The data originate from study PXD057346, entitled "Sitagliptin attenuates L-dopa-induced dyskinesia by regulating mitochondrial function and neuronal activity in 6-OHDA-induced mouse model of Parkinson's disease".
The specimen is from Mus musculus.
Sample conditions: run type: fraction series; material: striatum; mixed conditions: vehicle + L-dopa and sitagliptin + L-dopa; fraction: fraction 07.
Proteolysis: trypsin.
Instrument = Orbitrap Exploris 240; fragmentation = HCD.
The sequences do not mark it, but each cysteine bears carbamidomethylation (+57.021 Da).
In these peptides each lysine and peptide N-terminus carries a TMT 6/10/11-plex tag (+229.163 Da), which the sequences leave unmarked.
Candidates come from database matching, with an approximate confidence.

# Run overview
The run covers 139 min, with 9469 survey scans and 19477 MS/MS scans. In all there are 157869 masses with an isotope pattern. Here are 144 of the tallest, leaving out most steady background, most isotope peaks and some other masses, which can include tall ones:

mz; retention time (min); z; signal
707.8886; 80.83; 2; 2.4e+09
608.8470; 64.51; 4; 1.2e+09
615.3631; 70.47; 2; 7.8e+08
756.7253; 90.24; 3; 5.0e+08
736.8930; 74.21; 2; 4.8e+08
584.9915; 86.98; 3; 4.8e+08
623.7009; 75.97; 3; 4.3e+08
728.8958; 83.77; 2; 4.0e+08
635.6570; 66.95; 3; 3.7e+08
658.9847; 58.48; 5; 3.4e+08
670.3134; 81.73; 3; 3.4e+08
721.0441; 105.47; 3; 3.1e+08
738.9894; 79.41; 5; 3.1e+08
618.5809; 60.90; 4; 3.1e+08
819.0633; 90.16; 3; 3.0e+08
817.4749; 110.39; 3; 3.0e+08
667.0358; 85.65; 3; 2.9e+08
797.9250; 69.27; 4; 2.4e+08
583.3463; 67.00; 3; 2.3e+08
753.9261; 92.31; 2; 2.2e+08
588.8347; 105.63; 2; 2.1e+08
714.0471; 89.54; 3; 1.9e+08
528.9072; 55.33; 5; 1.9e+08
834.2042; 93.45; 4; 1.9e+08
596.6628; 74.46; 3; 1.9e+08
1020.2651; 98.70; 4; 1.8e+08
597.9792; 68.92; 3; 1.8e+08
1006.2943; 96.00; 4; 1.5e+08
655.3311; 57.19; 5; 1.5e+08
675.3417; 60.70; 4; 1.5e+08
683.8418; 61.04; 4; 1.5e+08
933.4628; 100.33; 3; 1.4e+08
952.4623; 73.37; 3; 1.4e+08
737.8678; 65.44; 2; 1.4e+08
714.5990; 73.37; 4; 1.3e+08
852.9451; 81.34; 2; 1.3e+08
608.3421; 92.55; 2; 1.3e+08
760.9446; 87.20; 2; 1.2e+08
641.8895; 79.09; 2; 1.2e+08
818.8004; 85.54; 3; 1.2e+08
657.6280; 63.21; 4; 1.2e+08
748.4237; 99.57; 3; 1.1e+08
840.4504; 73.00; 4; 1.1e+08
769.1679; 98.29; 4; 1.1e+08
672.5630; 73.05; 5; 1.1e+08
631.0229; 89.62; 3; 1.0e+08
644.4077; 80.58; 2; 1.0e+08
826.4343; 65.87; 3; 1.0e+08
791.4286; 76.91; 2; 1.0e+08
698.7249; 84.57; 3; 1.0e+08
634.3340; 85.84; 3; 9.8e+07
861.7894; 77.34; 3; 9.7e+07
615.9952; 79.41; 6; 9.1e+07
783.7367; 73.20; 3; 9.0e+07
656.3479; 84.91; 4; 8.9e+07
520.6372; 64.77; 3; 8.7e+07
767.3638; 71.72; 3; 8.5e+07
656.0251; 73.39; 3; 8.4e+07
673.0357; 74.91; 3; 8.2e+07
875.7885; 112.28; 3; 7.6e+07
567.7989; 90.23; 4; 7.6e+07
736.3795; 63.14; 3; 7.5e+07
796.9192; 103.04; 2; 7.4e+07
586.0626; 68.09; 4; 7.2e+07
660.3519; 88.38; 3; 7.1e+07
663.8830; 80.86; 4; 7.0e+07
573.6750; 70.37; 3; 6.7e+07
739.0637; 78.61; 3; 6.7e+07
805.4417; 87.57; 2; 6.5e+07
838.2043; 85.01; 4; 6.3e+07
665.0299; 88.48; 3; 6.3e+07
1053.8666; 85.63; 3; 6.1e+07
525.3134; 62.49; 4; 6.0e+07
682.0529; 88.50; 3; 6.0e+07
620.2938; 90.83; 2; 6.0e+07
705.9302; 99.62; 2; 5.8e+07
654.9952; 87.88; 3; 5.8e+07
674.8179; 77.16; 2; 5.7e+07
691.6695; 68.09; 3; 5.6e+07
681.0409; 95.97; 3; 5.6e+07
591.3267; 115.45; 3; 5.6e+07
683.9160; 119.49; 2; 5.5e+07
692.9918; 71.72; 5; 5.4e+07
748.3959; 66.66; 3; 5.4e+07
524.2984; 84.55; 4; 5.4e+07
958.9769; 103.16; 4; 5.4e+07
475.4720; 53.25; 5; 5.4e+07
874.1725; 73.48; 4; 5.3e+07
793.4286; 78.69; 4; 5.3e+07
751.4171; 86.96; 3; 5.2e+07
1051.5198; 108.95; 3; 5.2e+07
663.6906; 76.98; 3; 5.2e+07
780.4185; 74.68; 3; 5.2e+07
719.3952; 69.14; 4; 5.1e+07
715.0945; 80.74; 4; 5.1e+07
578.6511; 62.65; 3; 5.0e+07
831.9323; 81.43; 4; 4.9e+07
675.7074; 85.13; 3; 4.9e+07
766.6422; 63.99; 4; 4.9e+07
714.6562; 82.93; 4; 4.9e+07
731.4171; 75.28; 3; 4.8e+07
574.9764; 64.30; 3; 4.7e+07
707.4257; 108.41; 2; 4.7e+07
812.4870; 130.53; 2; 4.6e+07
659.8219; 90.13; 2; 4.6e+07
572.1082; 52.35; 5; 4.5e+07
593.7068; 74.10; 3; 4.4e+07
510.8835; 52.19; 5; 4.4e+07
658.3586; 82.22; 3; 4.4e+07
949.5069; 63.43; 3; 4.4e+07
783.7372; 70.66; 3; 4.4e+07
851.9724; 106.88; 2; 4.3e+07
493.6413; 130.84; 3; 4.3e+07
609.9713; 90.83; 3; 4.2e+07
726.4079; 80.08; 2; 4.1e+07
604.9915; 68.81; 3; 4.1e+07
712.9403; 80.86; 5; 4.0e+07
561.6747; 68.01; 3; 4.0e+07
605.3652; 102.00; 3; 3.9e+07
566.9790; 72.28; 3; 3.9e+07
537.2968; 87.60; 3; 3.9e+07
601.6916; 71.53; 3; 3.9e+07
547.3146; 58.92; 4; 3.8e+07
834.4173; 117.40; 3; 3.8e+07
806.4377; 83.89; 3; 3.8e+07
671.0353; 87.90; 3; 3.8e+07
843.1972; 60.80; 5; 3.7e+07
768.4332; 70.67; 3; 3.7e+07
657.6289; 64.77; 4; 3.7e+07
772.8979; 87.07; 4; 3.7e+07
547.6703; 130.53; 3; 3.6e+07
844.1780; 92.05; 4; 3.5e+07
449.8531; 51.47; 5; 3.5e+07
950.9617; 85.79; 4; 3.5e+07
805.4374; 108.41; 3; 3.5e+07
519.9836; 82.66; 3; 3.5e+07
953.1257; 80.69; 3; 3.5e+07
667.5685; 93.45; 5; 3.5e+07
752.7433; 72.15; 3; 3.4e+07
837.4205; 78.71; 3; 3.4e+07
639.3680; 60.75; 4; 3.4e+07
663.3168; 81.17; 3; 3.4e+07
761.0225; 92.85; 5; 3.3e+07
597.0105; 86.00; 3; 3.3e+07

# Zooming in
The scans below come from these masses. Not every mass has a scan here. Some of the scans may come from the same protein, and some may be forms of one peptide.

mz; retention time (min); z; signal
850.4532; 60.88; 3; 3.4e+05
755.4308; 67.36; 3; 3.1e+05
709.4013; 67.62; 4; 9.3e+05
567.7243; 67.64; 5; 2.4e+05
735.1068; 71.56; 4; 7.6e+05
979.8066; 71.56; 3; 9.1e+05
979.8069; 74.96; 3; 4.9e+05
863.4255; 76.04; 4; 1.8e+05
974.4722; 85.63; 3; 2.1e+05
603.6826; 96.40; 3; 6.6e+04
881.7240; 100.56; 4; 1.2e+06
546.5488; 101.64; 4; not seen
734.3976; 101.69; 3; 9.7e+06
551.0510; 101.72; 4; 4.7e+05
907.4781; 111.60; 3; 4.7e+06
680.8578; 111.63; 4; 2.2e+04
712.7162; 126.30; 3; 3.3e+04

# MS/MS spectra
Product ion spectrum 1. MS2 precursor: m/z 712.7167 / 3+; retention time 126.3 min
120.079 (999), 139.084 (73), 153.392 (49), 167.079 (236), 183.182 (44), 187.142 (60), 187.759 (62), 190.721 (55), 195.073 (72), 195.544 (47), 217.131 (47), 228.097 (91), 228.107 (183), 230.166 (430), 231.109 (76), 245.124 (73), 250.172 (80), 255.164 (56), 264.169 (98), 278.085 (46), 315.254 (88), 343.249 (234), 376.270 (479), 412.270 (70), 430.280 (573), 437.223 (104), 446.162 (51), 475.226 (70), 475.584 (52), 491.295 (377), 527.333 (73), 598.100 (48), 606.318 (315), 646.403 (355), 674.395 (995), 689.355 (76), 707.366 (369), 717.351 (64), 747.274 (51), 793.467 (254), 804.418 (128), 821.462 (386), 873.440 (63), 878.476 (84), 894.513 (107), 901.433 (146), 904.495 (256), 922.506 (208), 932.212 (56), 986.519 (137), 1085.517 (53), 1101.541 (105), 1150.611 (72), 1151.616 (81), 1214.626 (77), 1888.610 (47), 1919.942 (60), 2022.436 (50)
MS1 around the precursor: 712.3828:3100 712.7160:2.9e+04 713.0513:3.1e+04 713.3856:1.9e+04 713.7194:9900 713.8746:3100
Proposed peptides:
1. LSPFFTLDLS(-18.01)PTDDK	90%
Fragment ions:
376.27,y1
491.30,y2
606.32,y3
707.37,y4
804.42,y5
873.44,y6
437.22,y6(2+)
986.52,y7
1101.54,y8
1214.63,y9
343.25,b1
430.28,b2
527.33,b3
674.40,b4
821.46,b5
922.51,b6
1150.61,b8
689.36,y4-H2O
412.27,b2-H2O
904.50,b6-H2O
315.25,a1
646.40,a4
793.47,a5
894.51,a6
139.08,int. S(-18.01)P-CO
167.08,int. S(-18.01)P
217.13,int. PF-CO
245.12,int. PF
120.08,imm. F
230.17,tag ion
1151.62,b8 13C

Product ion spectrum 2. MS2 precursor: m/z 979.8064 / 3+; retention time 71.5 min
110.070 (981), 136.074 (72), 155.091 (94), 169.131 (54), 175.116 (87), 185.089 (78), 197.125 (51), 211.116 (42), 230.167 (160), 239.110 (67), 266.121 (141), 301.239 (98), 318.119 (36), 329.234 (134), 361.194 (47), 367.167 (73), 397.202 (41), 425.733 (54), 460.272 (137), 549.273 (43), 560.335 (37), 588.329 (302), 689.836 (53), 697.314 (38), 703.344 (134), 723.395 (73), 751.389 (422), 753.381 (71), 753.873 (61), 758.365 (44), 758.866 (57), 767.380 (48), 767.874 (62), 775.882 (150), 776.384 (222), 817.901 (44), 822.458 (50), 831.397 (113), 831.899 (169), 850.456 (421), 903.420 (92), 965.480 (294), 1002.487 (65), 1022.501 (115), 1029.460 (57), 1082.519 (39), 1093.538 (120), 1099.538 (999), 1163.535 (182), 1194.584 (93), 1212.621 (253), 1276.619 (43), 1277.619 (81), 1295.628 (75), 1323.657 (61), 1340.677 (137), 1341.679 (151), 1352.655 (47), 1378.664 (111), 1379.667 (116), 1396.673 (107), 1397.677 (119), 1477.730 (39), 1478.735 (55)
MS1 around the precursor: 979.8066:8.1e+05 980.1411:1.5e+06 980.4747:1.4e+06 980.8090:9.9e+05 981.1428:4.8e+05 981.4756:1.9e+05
Proposed peptides:
1. VMQYVN(+0.98)GATTTHQLPVAEAM(+15.99)LTCR	98%
Fragment ions:
175.12,y1
549.27,y4
1163.54,y10
1276.62,y11
329.23,b1
460.27,b2
588.33,b3
751.39,b4
850.46,b5
965.48,b6
1022.50,b7
1093.54,b8
1194.58,b9
1295.63,b10
1396.67,b11
831.40,b13(2+)
318.12,y2-NH3
703.34,y6-CH4SO
903.42,y8-CH4SO
1002.49,y9-CH4SO
1099.54,y10-CH4SO
1212.62,y11-CH4SO
1340.68,y12-CH4SO
1477.73,y13-CH4SO
1277.62,b10-H2O
1378.66,b11-H2O
758.37,b12-H2O(2+)
301.24,a1
560.34,a3
723.40,a4
822.46,a5
169.13,int. PV-CO
197.13,int. PV
211.12,int. TH-CO
239.11,int. TH
266.12,int. HQ
367.17,int. THQ
397.20,int. PVAE
110.07,imm. H
136.07,imm. Y
230.17,tag ion
758.87,b12-H2O(2+) 13C
831.90,b13(2+) 13C
1341.68,y12-CH4SO 13C
1379.67,b11-H2O 13C
1397.68,b11 13C
1478.74,y13-CH4SO 13C

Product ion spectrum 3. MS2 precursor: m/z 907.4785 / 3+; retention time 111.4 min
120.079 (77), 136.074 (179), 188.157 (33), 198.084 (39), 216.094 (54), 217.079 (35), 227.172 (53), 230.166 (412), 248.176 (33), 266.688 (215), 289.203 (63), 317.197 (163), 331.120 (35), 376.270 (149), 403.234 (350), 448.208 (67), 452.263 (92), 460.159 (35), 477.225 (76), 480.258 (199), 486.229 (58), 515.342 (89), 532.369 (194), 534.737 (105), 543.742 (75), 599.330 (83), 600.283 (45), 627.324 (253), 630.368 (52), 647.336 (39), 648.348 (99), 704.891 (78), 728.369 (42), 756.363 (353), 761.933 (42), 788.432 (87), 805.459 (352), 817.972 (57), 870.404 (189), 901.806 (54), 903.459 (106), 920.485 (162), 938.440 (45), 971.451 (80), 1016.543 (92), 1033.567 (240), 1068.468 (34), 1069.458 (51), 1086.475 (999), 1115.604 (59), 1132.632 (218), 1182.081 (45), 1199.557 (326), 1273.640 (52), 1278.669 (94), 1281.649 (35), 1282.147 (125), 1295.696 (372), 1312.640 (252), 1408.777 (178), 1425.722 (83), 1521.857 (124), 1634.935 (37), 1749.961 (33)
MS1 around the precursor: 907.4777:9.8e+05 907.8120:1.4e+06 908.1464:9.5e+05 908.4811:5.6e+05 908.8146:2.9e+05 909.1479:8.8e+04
Proposed peptides:
1. SYFENTDILIYVIDSADRK	99%
Fragment ions:
376.27,y1
532.37,y2
266.69,y2(2+)
805.46,y5
403.23,y5(2+)
920.49,y6
1033.57,y7
1132.63,y8
1295.70,y9
648.35,y9(2+)
1408.78,y10
704.89,y10(2+)
1521.86,y11
1634.94,y12
817.97,y12(2+)
1749.96,y13
317.20,b1
480.26,b2
627.32,b3
756.36,b4
870.40,b5
971.45,b6
1086.48,b7
1199.56,b8
1312.64,b9
1425.72,b10
515.34,y2-NH3
630.37,y3-NH3
788.43,y5-NH3
903.46,y6-NH3
1016.54,y7-NH3
1115.60,y8-NH3
1278.67,y9-NH3
1068.47,b7-H2O
1069.46,b7-NH3
289.20,a1
452.26,a2
599.33,a3
728.37,a4
901.81,prec-NH3(3+)
198.08,int. NT-H2O
216.09,int. NT
217.08,int. TD
227.17,int. IL
331.12,int. NTD
460.16,int. ENTD
120.08,imm. F
136.07,imm. Y
230.17,tag ion

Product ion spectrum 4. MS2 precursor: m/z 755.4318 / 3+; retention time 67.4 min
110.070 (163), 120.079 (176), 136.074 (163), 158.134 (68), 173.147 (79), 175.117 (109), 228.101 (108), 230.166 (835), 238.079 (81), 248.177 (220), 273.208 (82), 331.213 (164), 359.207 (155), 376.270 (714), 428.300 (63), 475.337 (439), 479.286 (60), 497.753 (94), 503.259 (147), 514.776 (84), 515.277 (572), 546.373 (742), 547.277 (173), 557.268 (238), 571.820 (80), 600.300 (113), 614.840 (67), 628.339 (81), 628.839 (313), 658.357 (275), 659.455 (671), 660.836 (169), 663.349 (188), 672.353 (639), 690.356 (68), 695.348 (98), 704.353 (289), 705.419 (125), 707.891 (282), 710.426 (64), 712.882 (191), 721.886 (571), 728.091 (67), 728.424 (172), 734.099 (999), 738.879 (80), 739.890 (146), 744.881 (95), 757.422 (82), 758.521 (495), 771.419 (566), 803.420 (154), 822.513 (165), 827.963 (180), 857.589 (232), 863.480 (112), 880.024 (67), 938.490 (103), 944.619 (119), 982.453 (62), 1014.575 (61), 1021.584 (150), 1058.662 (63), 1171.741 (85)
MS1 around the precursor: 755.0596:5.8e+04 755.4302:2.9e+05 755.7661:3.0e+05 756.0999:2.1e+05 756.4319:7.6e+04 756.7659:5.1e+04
Proposed peptides:
1. EM(+15.99)DKDLNSVVIAVK	99%
Fragment ions:
376.27,y1
475.34,y2
546.37,y3
659.46,y4
758.52,y5
857.59,y6
944.62,y7
1058.66,y8
1171.74,y9
822.51,y11(2+)
880.02,y12(2+)
359.21,b1
547.28,b5(2+)
660.84,b7(2+)
704.35,b8(2+)
803.42,b10(2+)
557.27,b3-CH4SO
695.35,b8-H2O(2+)
744.88,b9-H2O(2+)
331.21,a1
734.10,prec-CH4SO(3+)
230.17,tag ion

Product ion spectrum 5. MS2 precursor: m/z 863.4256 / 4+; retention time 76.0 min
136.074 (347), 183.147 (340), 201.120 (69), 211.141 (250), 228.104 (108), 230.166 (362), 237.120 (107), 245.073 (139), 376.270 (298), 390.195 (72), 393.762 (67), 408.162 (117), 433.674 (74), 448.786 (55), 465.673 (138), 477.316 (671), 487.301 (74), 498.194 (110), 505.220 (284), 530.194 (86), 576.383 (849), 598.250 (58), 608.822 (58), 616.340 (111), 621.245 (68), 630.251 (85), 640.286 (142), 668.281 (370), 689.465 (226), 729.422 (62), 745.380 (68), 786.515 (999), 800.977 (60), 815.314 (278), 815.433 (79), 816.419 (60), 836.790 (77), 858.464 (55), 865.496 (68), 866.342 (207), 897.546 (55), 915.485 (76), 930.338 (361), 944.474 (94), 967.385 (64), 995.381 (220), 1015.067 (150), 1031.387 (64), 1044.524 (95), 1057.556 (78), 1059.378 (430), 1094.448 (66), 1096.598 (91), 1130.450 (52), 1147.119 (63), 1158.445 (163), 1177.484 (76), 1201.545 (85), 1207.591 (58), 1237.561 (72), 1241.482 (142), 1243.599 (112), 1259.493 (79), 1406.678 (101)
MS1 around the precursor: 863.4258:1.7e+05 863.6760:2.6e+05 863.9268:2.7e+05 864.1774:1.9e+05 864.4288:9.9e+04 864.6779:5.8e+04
Proposed peptides:
1. CDYM(+15.99)DEVTYGELEKEEAQPIVTK	99%
Fragment ions:
376.27,y1
477.32,y2
576.38,y3
689.47,y4
786.52,y5
393.76,y5(2+)
800.98,y10(2+)
865.50,y11(2+)
1015.07,y14(2+)
1096.60,y15(2+)
1147.12,y16(2+)
390.20,b1
505.22,b2
668.28,b3
815.31,b4
930.34,b5
1059.38,b6
1158.45,b7
1259.49,b8
897.55,y6-NH3
448.79,y6-H2O(2+)
866.34,b5-CH4SO
995.38,b6-CH4SO
1094.45,b7-CH4SO
1241.48,b8-H2O
640.29,a3
1031.39,a6
1130.45,a7
183.15,int. PI-CO
201.12,int. VT
211.14,int. PI
245.07,int. DE
487.30,int. EK
616.34,int. EKE
729.42,int. ELEK
745.38,int. EKEE
136.07,imm. Y
230.17,tag ion

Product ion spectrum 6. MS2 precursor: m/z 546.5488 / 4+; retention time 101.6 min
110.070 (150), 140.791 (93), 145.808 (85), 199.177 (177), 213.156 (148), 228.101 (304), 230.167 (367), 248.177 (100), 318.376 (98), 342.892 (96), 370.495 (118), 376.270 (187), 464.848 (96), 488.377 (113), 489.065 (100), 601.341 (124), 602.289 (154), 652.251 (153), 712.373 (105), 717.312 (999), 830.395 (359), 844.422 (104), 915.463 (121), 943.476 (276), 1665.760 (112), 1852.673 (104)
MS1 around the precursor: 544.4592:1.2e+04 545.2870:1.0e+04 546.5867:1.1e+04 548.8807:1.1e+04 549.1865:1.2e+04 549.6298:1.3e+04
Proposed peptides:
1. EQDDLLVLLADQD(-18.01)QK	85%
Fragment ions:
376.27,y1
601.34,y3
844.42,y5
915.46,y6
602.29,b3
717.31,b4
830.40,b5
943.48,b6
712.37,y4-NH3
213.16,int. LV
230.17,tag ion

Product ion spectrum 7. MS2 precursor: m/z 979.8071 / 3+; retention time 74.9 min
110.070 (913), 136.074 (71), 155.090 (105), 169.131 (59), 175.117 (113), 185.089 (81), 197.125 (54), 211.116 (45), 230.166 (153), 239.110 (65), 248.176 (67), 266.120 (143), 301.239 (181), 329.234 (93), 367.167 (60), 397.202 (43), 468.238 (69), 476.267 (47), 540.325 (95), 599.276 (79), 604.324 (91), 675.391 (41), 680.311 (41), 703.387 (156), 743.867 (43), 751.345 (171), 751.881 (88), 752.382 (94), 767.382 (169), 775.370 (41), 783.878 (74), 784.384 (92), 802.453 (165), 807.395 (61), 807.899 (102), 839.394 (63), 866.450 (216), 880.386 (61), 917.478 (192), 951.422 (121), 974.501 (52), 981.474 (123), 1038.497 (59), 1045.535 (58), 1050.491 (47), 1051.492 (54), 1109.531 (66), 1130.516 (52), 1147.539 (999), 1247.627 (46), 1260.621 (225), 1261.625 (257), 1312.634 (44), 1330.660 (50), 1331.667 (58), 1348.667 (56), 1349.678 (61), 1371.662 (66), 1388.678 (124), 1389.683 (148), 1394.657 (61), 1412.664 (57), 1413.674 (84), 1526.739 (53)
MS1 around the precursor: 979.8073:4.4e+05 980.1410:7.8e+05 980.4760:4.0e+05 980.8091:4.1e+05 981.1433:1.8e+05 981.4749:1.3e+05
Proposed peptides:
1. VM(+15.99)QYVN(+0.98)GATTTHQLPVAEAMLTCR	99%
Fragment ions:
175.12,y1
680.31,y5
751.35,y6
880.39,y7
951.42,y8
1050.49,y9
1147.54,y10
1260.62,y11
1388.68,y12
329.23,b1
476.27,b2
604.32,b3
767.38,b4
866.45,b5
981.47,b6
1038.50,b7
1109.53,b8
1412.66,b11
775.37,b12(2+)
839.39,b13(2+)
1130.52,y10-NH3
1371.66,y12-NH3
540.33,b3-CH4SO
703.39,b4-CH4SO
802.45,b5-CH4SO
917.48,b6-CH4SO
974.50,b7-CH4SO
1045.54,b8-CH4SO
1247.63,b10-CH4SO
1348.67,b11-CH4SO
1394.66,b11-H2O
301.24,a1
169.13,int. PV-CO
197.13,int. PV
211.12,int. TH-CO
239.11,int. TH
266.12,int. HQ
367.17,int. THQ
397.20,int. PVAE
468.24,int. PVAEA
599.28,int. PVAEAM
110.07,imm. H
136.07,imm. Y
230.17,tag ion
1051.49,y9 13C
1261.63,y11 13C
1349.68,b11-CH4SO 13C
1389.68,y12 13C
1413.67,b11 13C

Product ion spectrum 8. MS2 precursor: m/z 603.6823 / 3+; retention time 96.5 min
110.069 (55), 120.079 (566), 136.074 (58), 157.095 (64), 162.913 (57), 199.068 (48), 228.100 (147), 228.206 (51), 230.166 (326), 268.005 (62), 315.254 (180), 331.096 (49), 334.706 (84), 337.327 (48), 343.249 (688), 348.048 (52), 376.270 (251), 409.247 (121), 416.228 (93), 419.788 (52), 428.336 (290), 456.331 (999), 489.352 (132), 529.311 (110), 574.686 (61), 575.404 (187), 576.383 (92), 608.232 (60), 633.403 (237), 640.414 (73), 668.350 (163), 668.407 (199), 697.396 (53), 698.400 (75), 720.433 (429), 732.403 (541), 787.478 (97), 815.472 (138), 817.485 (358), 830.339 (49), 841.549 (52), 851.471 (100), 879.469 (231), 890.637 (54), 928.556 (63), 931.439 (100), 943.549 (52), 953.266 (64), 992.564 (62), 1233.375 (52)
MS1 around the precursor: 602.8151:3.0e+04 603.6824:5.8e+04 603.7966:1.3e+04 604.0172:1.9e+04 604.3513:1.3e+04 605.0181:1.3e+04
Proposed peptides:
1. LIM(+15.99)EFLPSGSLK	99%
Fragment ions:
376.27,y1
489.35,y2
576.38,y3
633.40,y4
720.43,y5
817.49,y6
409.25,y6(2+)
343.25,b1
456.33,b2
732.40,b4
879.47,b5
668.35,y10-H2O(2+)
668.41,b4-CH4SO
815.47,b5-CH4SO
928.56,b6-CH4SO
315.25,a1
428.34,a2
851.47,a5
120.08,imm. F
230.17,tag ion

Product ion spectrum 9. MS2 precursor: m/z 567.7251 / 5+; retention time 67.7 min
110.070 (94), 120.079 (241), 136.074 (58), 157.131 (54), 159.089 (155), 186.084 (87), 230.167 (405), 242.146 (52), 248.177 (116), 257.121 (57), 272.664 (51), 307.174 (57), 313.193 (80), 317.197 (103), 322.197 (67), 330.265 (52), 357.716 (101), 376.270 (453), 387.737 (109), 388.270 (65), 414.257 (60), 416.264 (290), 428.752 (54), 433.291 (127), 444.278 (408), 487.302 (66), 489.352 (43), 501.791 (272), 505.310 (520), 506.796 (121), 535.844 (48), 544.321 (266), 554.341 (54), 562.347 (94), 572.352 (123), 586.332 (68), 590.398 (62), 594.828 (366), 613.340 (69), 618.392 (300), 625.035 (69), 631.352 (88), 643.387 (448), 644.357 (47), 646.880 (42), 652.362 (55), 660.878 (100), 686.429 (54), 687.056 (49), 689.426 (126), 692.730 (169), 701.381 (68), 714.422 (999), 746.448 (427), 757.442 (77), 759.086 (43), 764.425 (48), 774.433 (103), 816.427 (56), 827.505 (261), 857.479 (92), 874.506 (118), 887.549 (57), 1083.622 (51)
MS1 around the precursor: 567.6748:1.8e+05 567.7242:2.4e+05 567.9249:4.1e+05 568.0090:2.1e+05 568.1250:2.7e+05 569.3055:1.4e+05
Proposed peptides:
1. SVQSQGFKLNVWDIGGQRK	99%
Fragment ions:
376.27,y1
387.74,y5(2+)
887.55,y6
444.28,y6(2+)
501.79,y7(2+)
594.83,y8(2+)
644.36,y9(2+)
701.38,y10(2+)
692.73,y14(3+)
764.43,y16(3+)
317.20,b1
416.26,b2
544.32,b3
631.35,b4
816.43,b6
660.88,b8(2+)
774.43,b10(2+)
757.44,y5-NH3
613.34,b4-H2O
652.36,b8-NH3(2+)
388.27,a2
562.35,int. GFK
120.08,imm. F
159.09,imm. W
230.17,tag ion

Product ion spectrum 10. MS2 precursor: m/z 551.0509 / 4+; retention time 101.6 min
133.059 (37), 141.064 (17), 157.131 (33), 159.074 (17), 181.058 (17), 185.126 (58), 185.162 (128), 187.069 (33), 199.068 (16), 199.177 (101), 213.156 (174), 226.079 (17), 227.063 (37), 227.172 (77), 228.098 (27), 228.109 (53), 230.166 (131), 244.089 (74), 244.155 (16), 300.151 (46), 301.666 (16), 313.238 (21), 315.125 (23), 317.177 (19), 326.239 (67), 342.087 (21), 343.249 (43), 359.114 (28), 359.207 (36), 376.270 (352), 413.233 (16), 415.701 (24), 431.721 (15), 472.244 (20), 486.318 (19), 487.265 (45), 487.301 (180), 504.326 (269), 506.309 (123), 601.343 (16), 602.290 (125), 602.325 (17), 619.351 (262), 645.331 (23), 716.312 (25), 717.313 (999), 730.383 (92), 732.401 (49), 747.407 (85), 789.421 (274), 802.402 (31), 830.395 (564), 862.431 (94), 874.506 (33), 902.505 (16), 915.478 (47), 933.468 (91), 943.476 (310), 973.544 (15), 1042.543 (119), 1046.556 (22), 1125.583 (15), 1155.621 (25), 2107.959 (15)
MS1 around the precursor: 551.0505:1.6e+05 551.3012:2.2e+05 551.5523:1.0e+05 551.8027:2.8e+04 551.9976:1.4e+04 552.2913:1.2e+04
Relative to scan 6, this peptide measures about 18.01 Da heavier. Recurring here: scan 6's b3, b4, b5, b6 and y1. Moved by the same mass: that scan's y3 to 619.35, y5 to 862.43, y6 to 933.47.
Proposed peptides:
1. EQDDLLVLLADQDQK	99%
Fragment ions:
376.27,y1
504.33,y2
619.35,y3
747.41,y4
862.43,y5
431.72,y5(2+)
933.47,y6
1046.56,y7
359.21,b1
487.27,b2
602.29,b3
717.31,b4
830.40,b5
943.48,b6
1042.54,b7
1155.62,b8
486.32,y2-H2O
487.30,y2-NH3
244.16,y2-NH3(2+)
601.34,y3-H2O
602.33,y3-NH3
301.67,y3-NH3(2+)
730.38,y4-NH3
802.40,a5
915.48,a6
157.13,int. LA-CO
159.07,int. AD-CO
185.13,int. LA
185.16,int. LV-CO
187.07,int. AD
199.18,int. LL-CO
213.16,int. LV
227.17,int. LL
244.09,int. QD
300.15,int. LAD
315.13,int. ADQ
326.24,int. LLV
359.11,int. QDD
413.23,int. LLAD
230.17,tag ion

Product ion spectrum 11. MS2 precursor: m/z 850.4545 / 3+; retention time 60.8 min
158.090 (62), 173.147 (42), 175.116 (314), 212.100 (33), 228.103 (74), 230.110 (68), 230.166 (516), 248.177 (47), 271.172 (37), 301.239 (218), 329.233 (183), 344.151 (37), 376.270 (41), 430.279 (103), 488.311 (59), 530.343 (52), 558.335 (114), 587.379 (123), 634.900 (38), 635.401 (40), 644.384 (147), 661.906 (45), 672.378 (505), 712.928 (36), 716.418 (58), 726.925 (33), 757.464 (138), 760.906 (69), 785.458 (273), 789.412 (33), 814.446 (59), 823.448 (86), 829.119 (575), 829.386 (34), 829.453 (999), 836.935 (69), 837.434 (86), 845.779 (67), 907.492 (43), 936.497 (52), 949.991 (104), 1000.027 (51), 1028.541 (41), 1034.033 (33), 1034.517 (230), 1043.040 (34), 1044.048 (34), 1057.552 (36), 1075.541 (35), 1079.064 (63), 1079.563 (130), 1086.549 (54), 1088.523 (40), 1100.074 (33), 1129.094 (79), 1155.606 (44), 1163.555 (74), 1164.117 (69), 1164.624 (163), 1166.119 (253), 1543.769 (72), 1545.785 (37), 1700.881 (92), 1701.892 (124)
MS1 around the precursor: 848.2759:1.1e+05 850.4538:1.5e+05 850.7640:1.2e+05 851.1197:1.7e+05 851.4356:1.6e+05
Proposed peptides:
1. VTQNLPM(+15.99)KEGCTEVSLLR	99%
Fragment ions:
175.12,y1
488.31,y4
587.38,y5
716.42,y6
1034.52,y9
1163.56,y10
760.91,y11(2+)
329.23,b1
430.28,b2
558.34,b3
672.38,b4
785.46,b5
158.09,y1-NH3
271.17,y2-NH3
301.24,a1
530.34,a3
644.38,a4
757.46,a5
829.12,prec-CH4SO(3+)
344.15,int. TQN
230.17,tag ion
829.45,prec-CH4SO(3+) 13C

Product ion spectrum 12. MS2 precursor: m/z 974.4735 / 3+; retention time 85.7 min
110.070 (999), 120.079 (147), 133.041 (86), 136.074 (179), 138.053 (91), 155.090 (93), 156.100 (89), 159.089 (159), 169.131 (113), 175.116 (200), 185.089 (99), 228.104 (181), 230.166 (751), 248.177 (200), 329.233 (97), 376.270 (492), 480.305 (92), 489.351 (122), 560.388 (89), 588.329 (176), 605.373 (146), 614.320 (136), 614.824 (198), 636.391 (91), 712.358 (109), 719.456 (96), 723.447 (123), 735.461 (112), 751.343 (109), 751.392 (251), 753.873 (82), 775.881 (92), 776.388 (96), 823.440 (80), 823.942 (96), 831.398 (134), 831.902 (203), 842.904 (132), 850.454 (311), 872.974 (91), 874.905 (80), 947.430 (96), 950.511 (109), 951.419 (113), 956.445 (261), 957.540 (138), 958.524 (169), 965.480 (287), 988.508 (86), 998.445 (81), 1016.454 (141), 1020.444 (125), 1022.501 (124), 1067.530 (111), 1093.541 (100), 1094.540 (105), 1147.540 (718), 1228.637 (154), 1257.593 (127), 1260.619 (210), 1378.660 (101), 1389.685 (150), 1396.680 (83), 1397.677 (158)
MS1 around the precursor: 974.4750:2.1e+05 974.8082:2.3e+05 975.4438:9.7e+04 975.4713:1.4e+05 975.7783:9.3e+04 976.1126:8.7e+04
Compared with scan 2, the neutral mass is about 16.00 Da lighter. Recurring here: scan 2's b4, b5, b6, b7, b8, b11, b13(2+) and y1. Shifted by that mass: scan 2's y10 to 1147.54, y11 to 1260.62.
Proposed peptides:
1. VMQYVN(+0.98)GATTTHQLPVAEAMLTCR	90%
Fragment ions:
175.12,y1
751.34,y6
951.42,y8
1147.54,y10
1260.62,y11
329.23,b1
588.33,b3
751.39,b4
850.45,b5
965.48,b6
1022.50,b7
1093.54,b8
1396.68,b11
831.40,b13(2+)
1378.66,b11-H2O
110.07,imm. H
133.04,imm. C(cam)
136.07,imm. Y
230.17,tag ion
831.90,b13(2+) 13C
1094.54,b8 13C

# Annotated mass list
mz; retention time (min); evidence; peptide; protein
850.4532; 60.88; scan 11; VTQNLPM(+15.99)KEGCTEVSLLR; Hnrnpul2
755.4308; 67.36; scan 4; EM(+15.99)DKDLNSVVIAVK; Pacs1
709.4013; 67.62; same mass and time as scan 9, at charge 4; SVQSQGFKLNVWDIGGQRK; Arl3
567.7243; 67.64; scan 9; SVQSQGFKLNVWDIGGQRK; Arl3
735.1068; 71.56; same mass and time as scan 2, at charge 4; VMQYVN(+0.98)GATTTHQLPVAEAM(+15.99)LTCR; Pacs1
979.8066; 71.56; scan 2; VMQYVN(+0.98)GATTTHQLPVAEAM(+15.99)LTCR; Pacs1
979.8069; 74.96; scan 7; VM(+15.99)QYVN(+0.98)GATTTHQLPVAEAMLTCR; Pacs1
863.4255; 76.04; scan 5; CDYM(+15.99)DEVTYGELEKEEAQPIVTK; Hnrnpul2
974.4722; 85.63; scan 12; VMQYVN(+0.98)GATTTHQLPVAEAMLTCR; Pacs1
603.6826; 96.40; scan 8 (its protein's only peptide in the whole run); LIM(+15.99)EFLPSGSLK; Jak1 (rests on one peptide)
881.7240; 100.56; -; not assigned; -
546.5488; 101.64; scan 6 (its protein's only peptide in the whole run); EQDDLLVLLADQD(-18.01)QK; Uso1 (rests on one peptide)
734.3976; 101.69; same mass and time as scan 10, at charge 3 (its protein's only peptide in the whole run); EQDDLLVLLADQDQK; Uso1 (rests on one peptide)
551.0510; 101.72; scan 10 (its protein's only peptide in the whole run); EQDDLLVLLADQDQK; Uso1 (rests on one peptide)
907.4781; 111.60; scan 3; SYFENTDILIYVIDSADRK; Arl3
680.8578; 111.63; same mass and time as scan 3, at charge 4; SYFENTDILIYVIDSADRK; Arl3
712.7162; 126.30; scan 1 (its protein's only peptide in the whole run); LSPFFTLDLS(-18.01)PTDDK; Arhgap32 (rests on one peptide)

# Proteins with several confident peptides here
- Scans 2, 4, 7 and 12: 2 peptides of Phosphofurin acidic cluster sorting protein 1 (Pacs1, Q8K212). These scans cover residues 131-144 and 708-731 of its 961 residues.
- Scans 3 and 9: 2 peptides of ADP-ribosylation factor-like protein 3 (Arl3, Q9WUL7). These scans cover residues 55-73 and 80-98 of its 182 residues.
- Scans 5 and 11: 2 peptides of Heterogeneous nuclear ribonucleoprotein U-like protein 2 (Hnrnpul2, Q00PI9). These scans cover residues 296-313 and 600-622 of its 745 residues.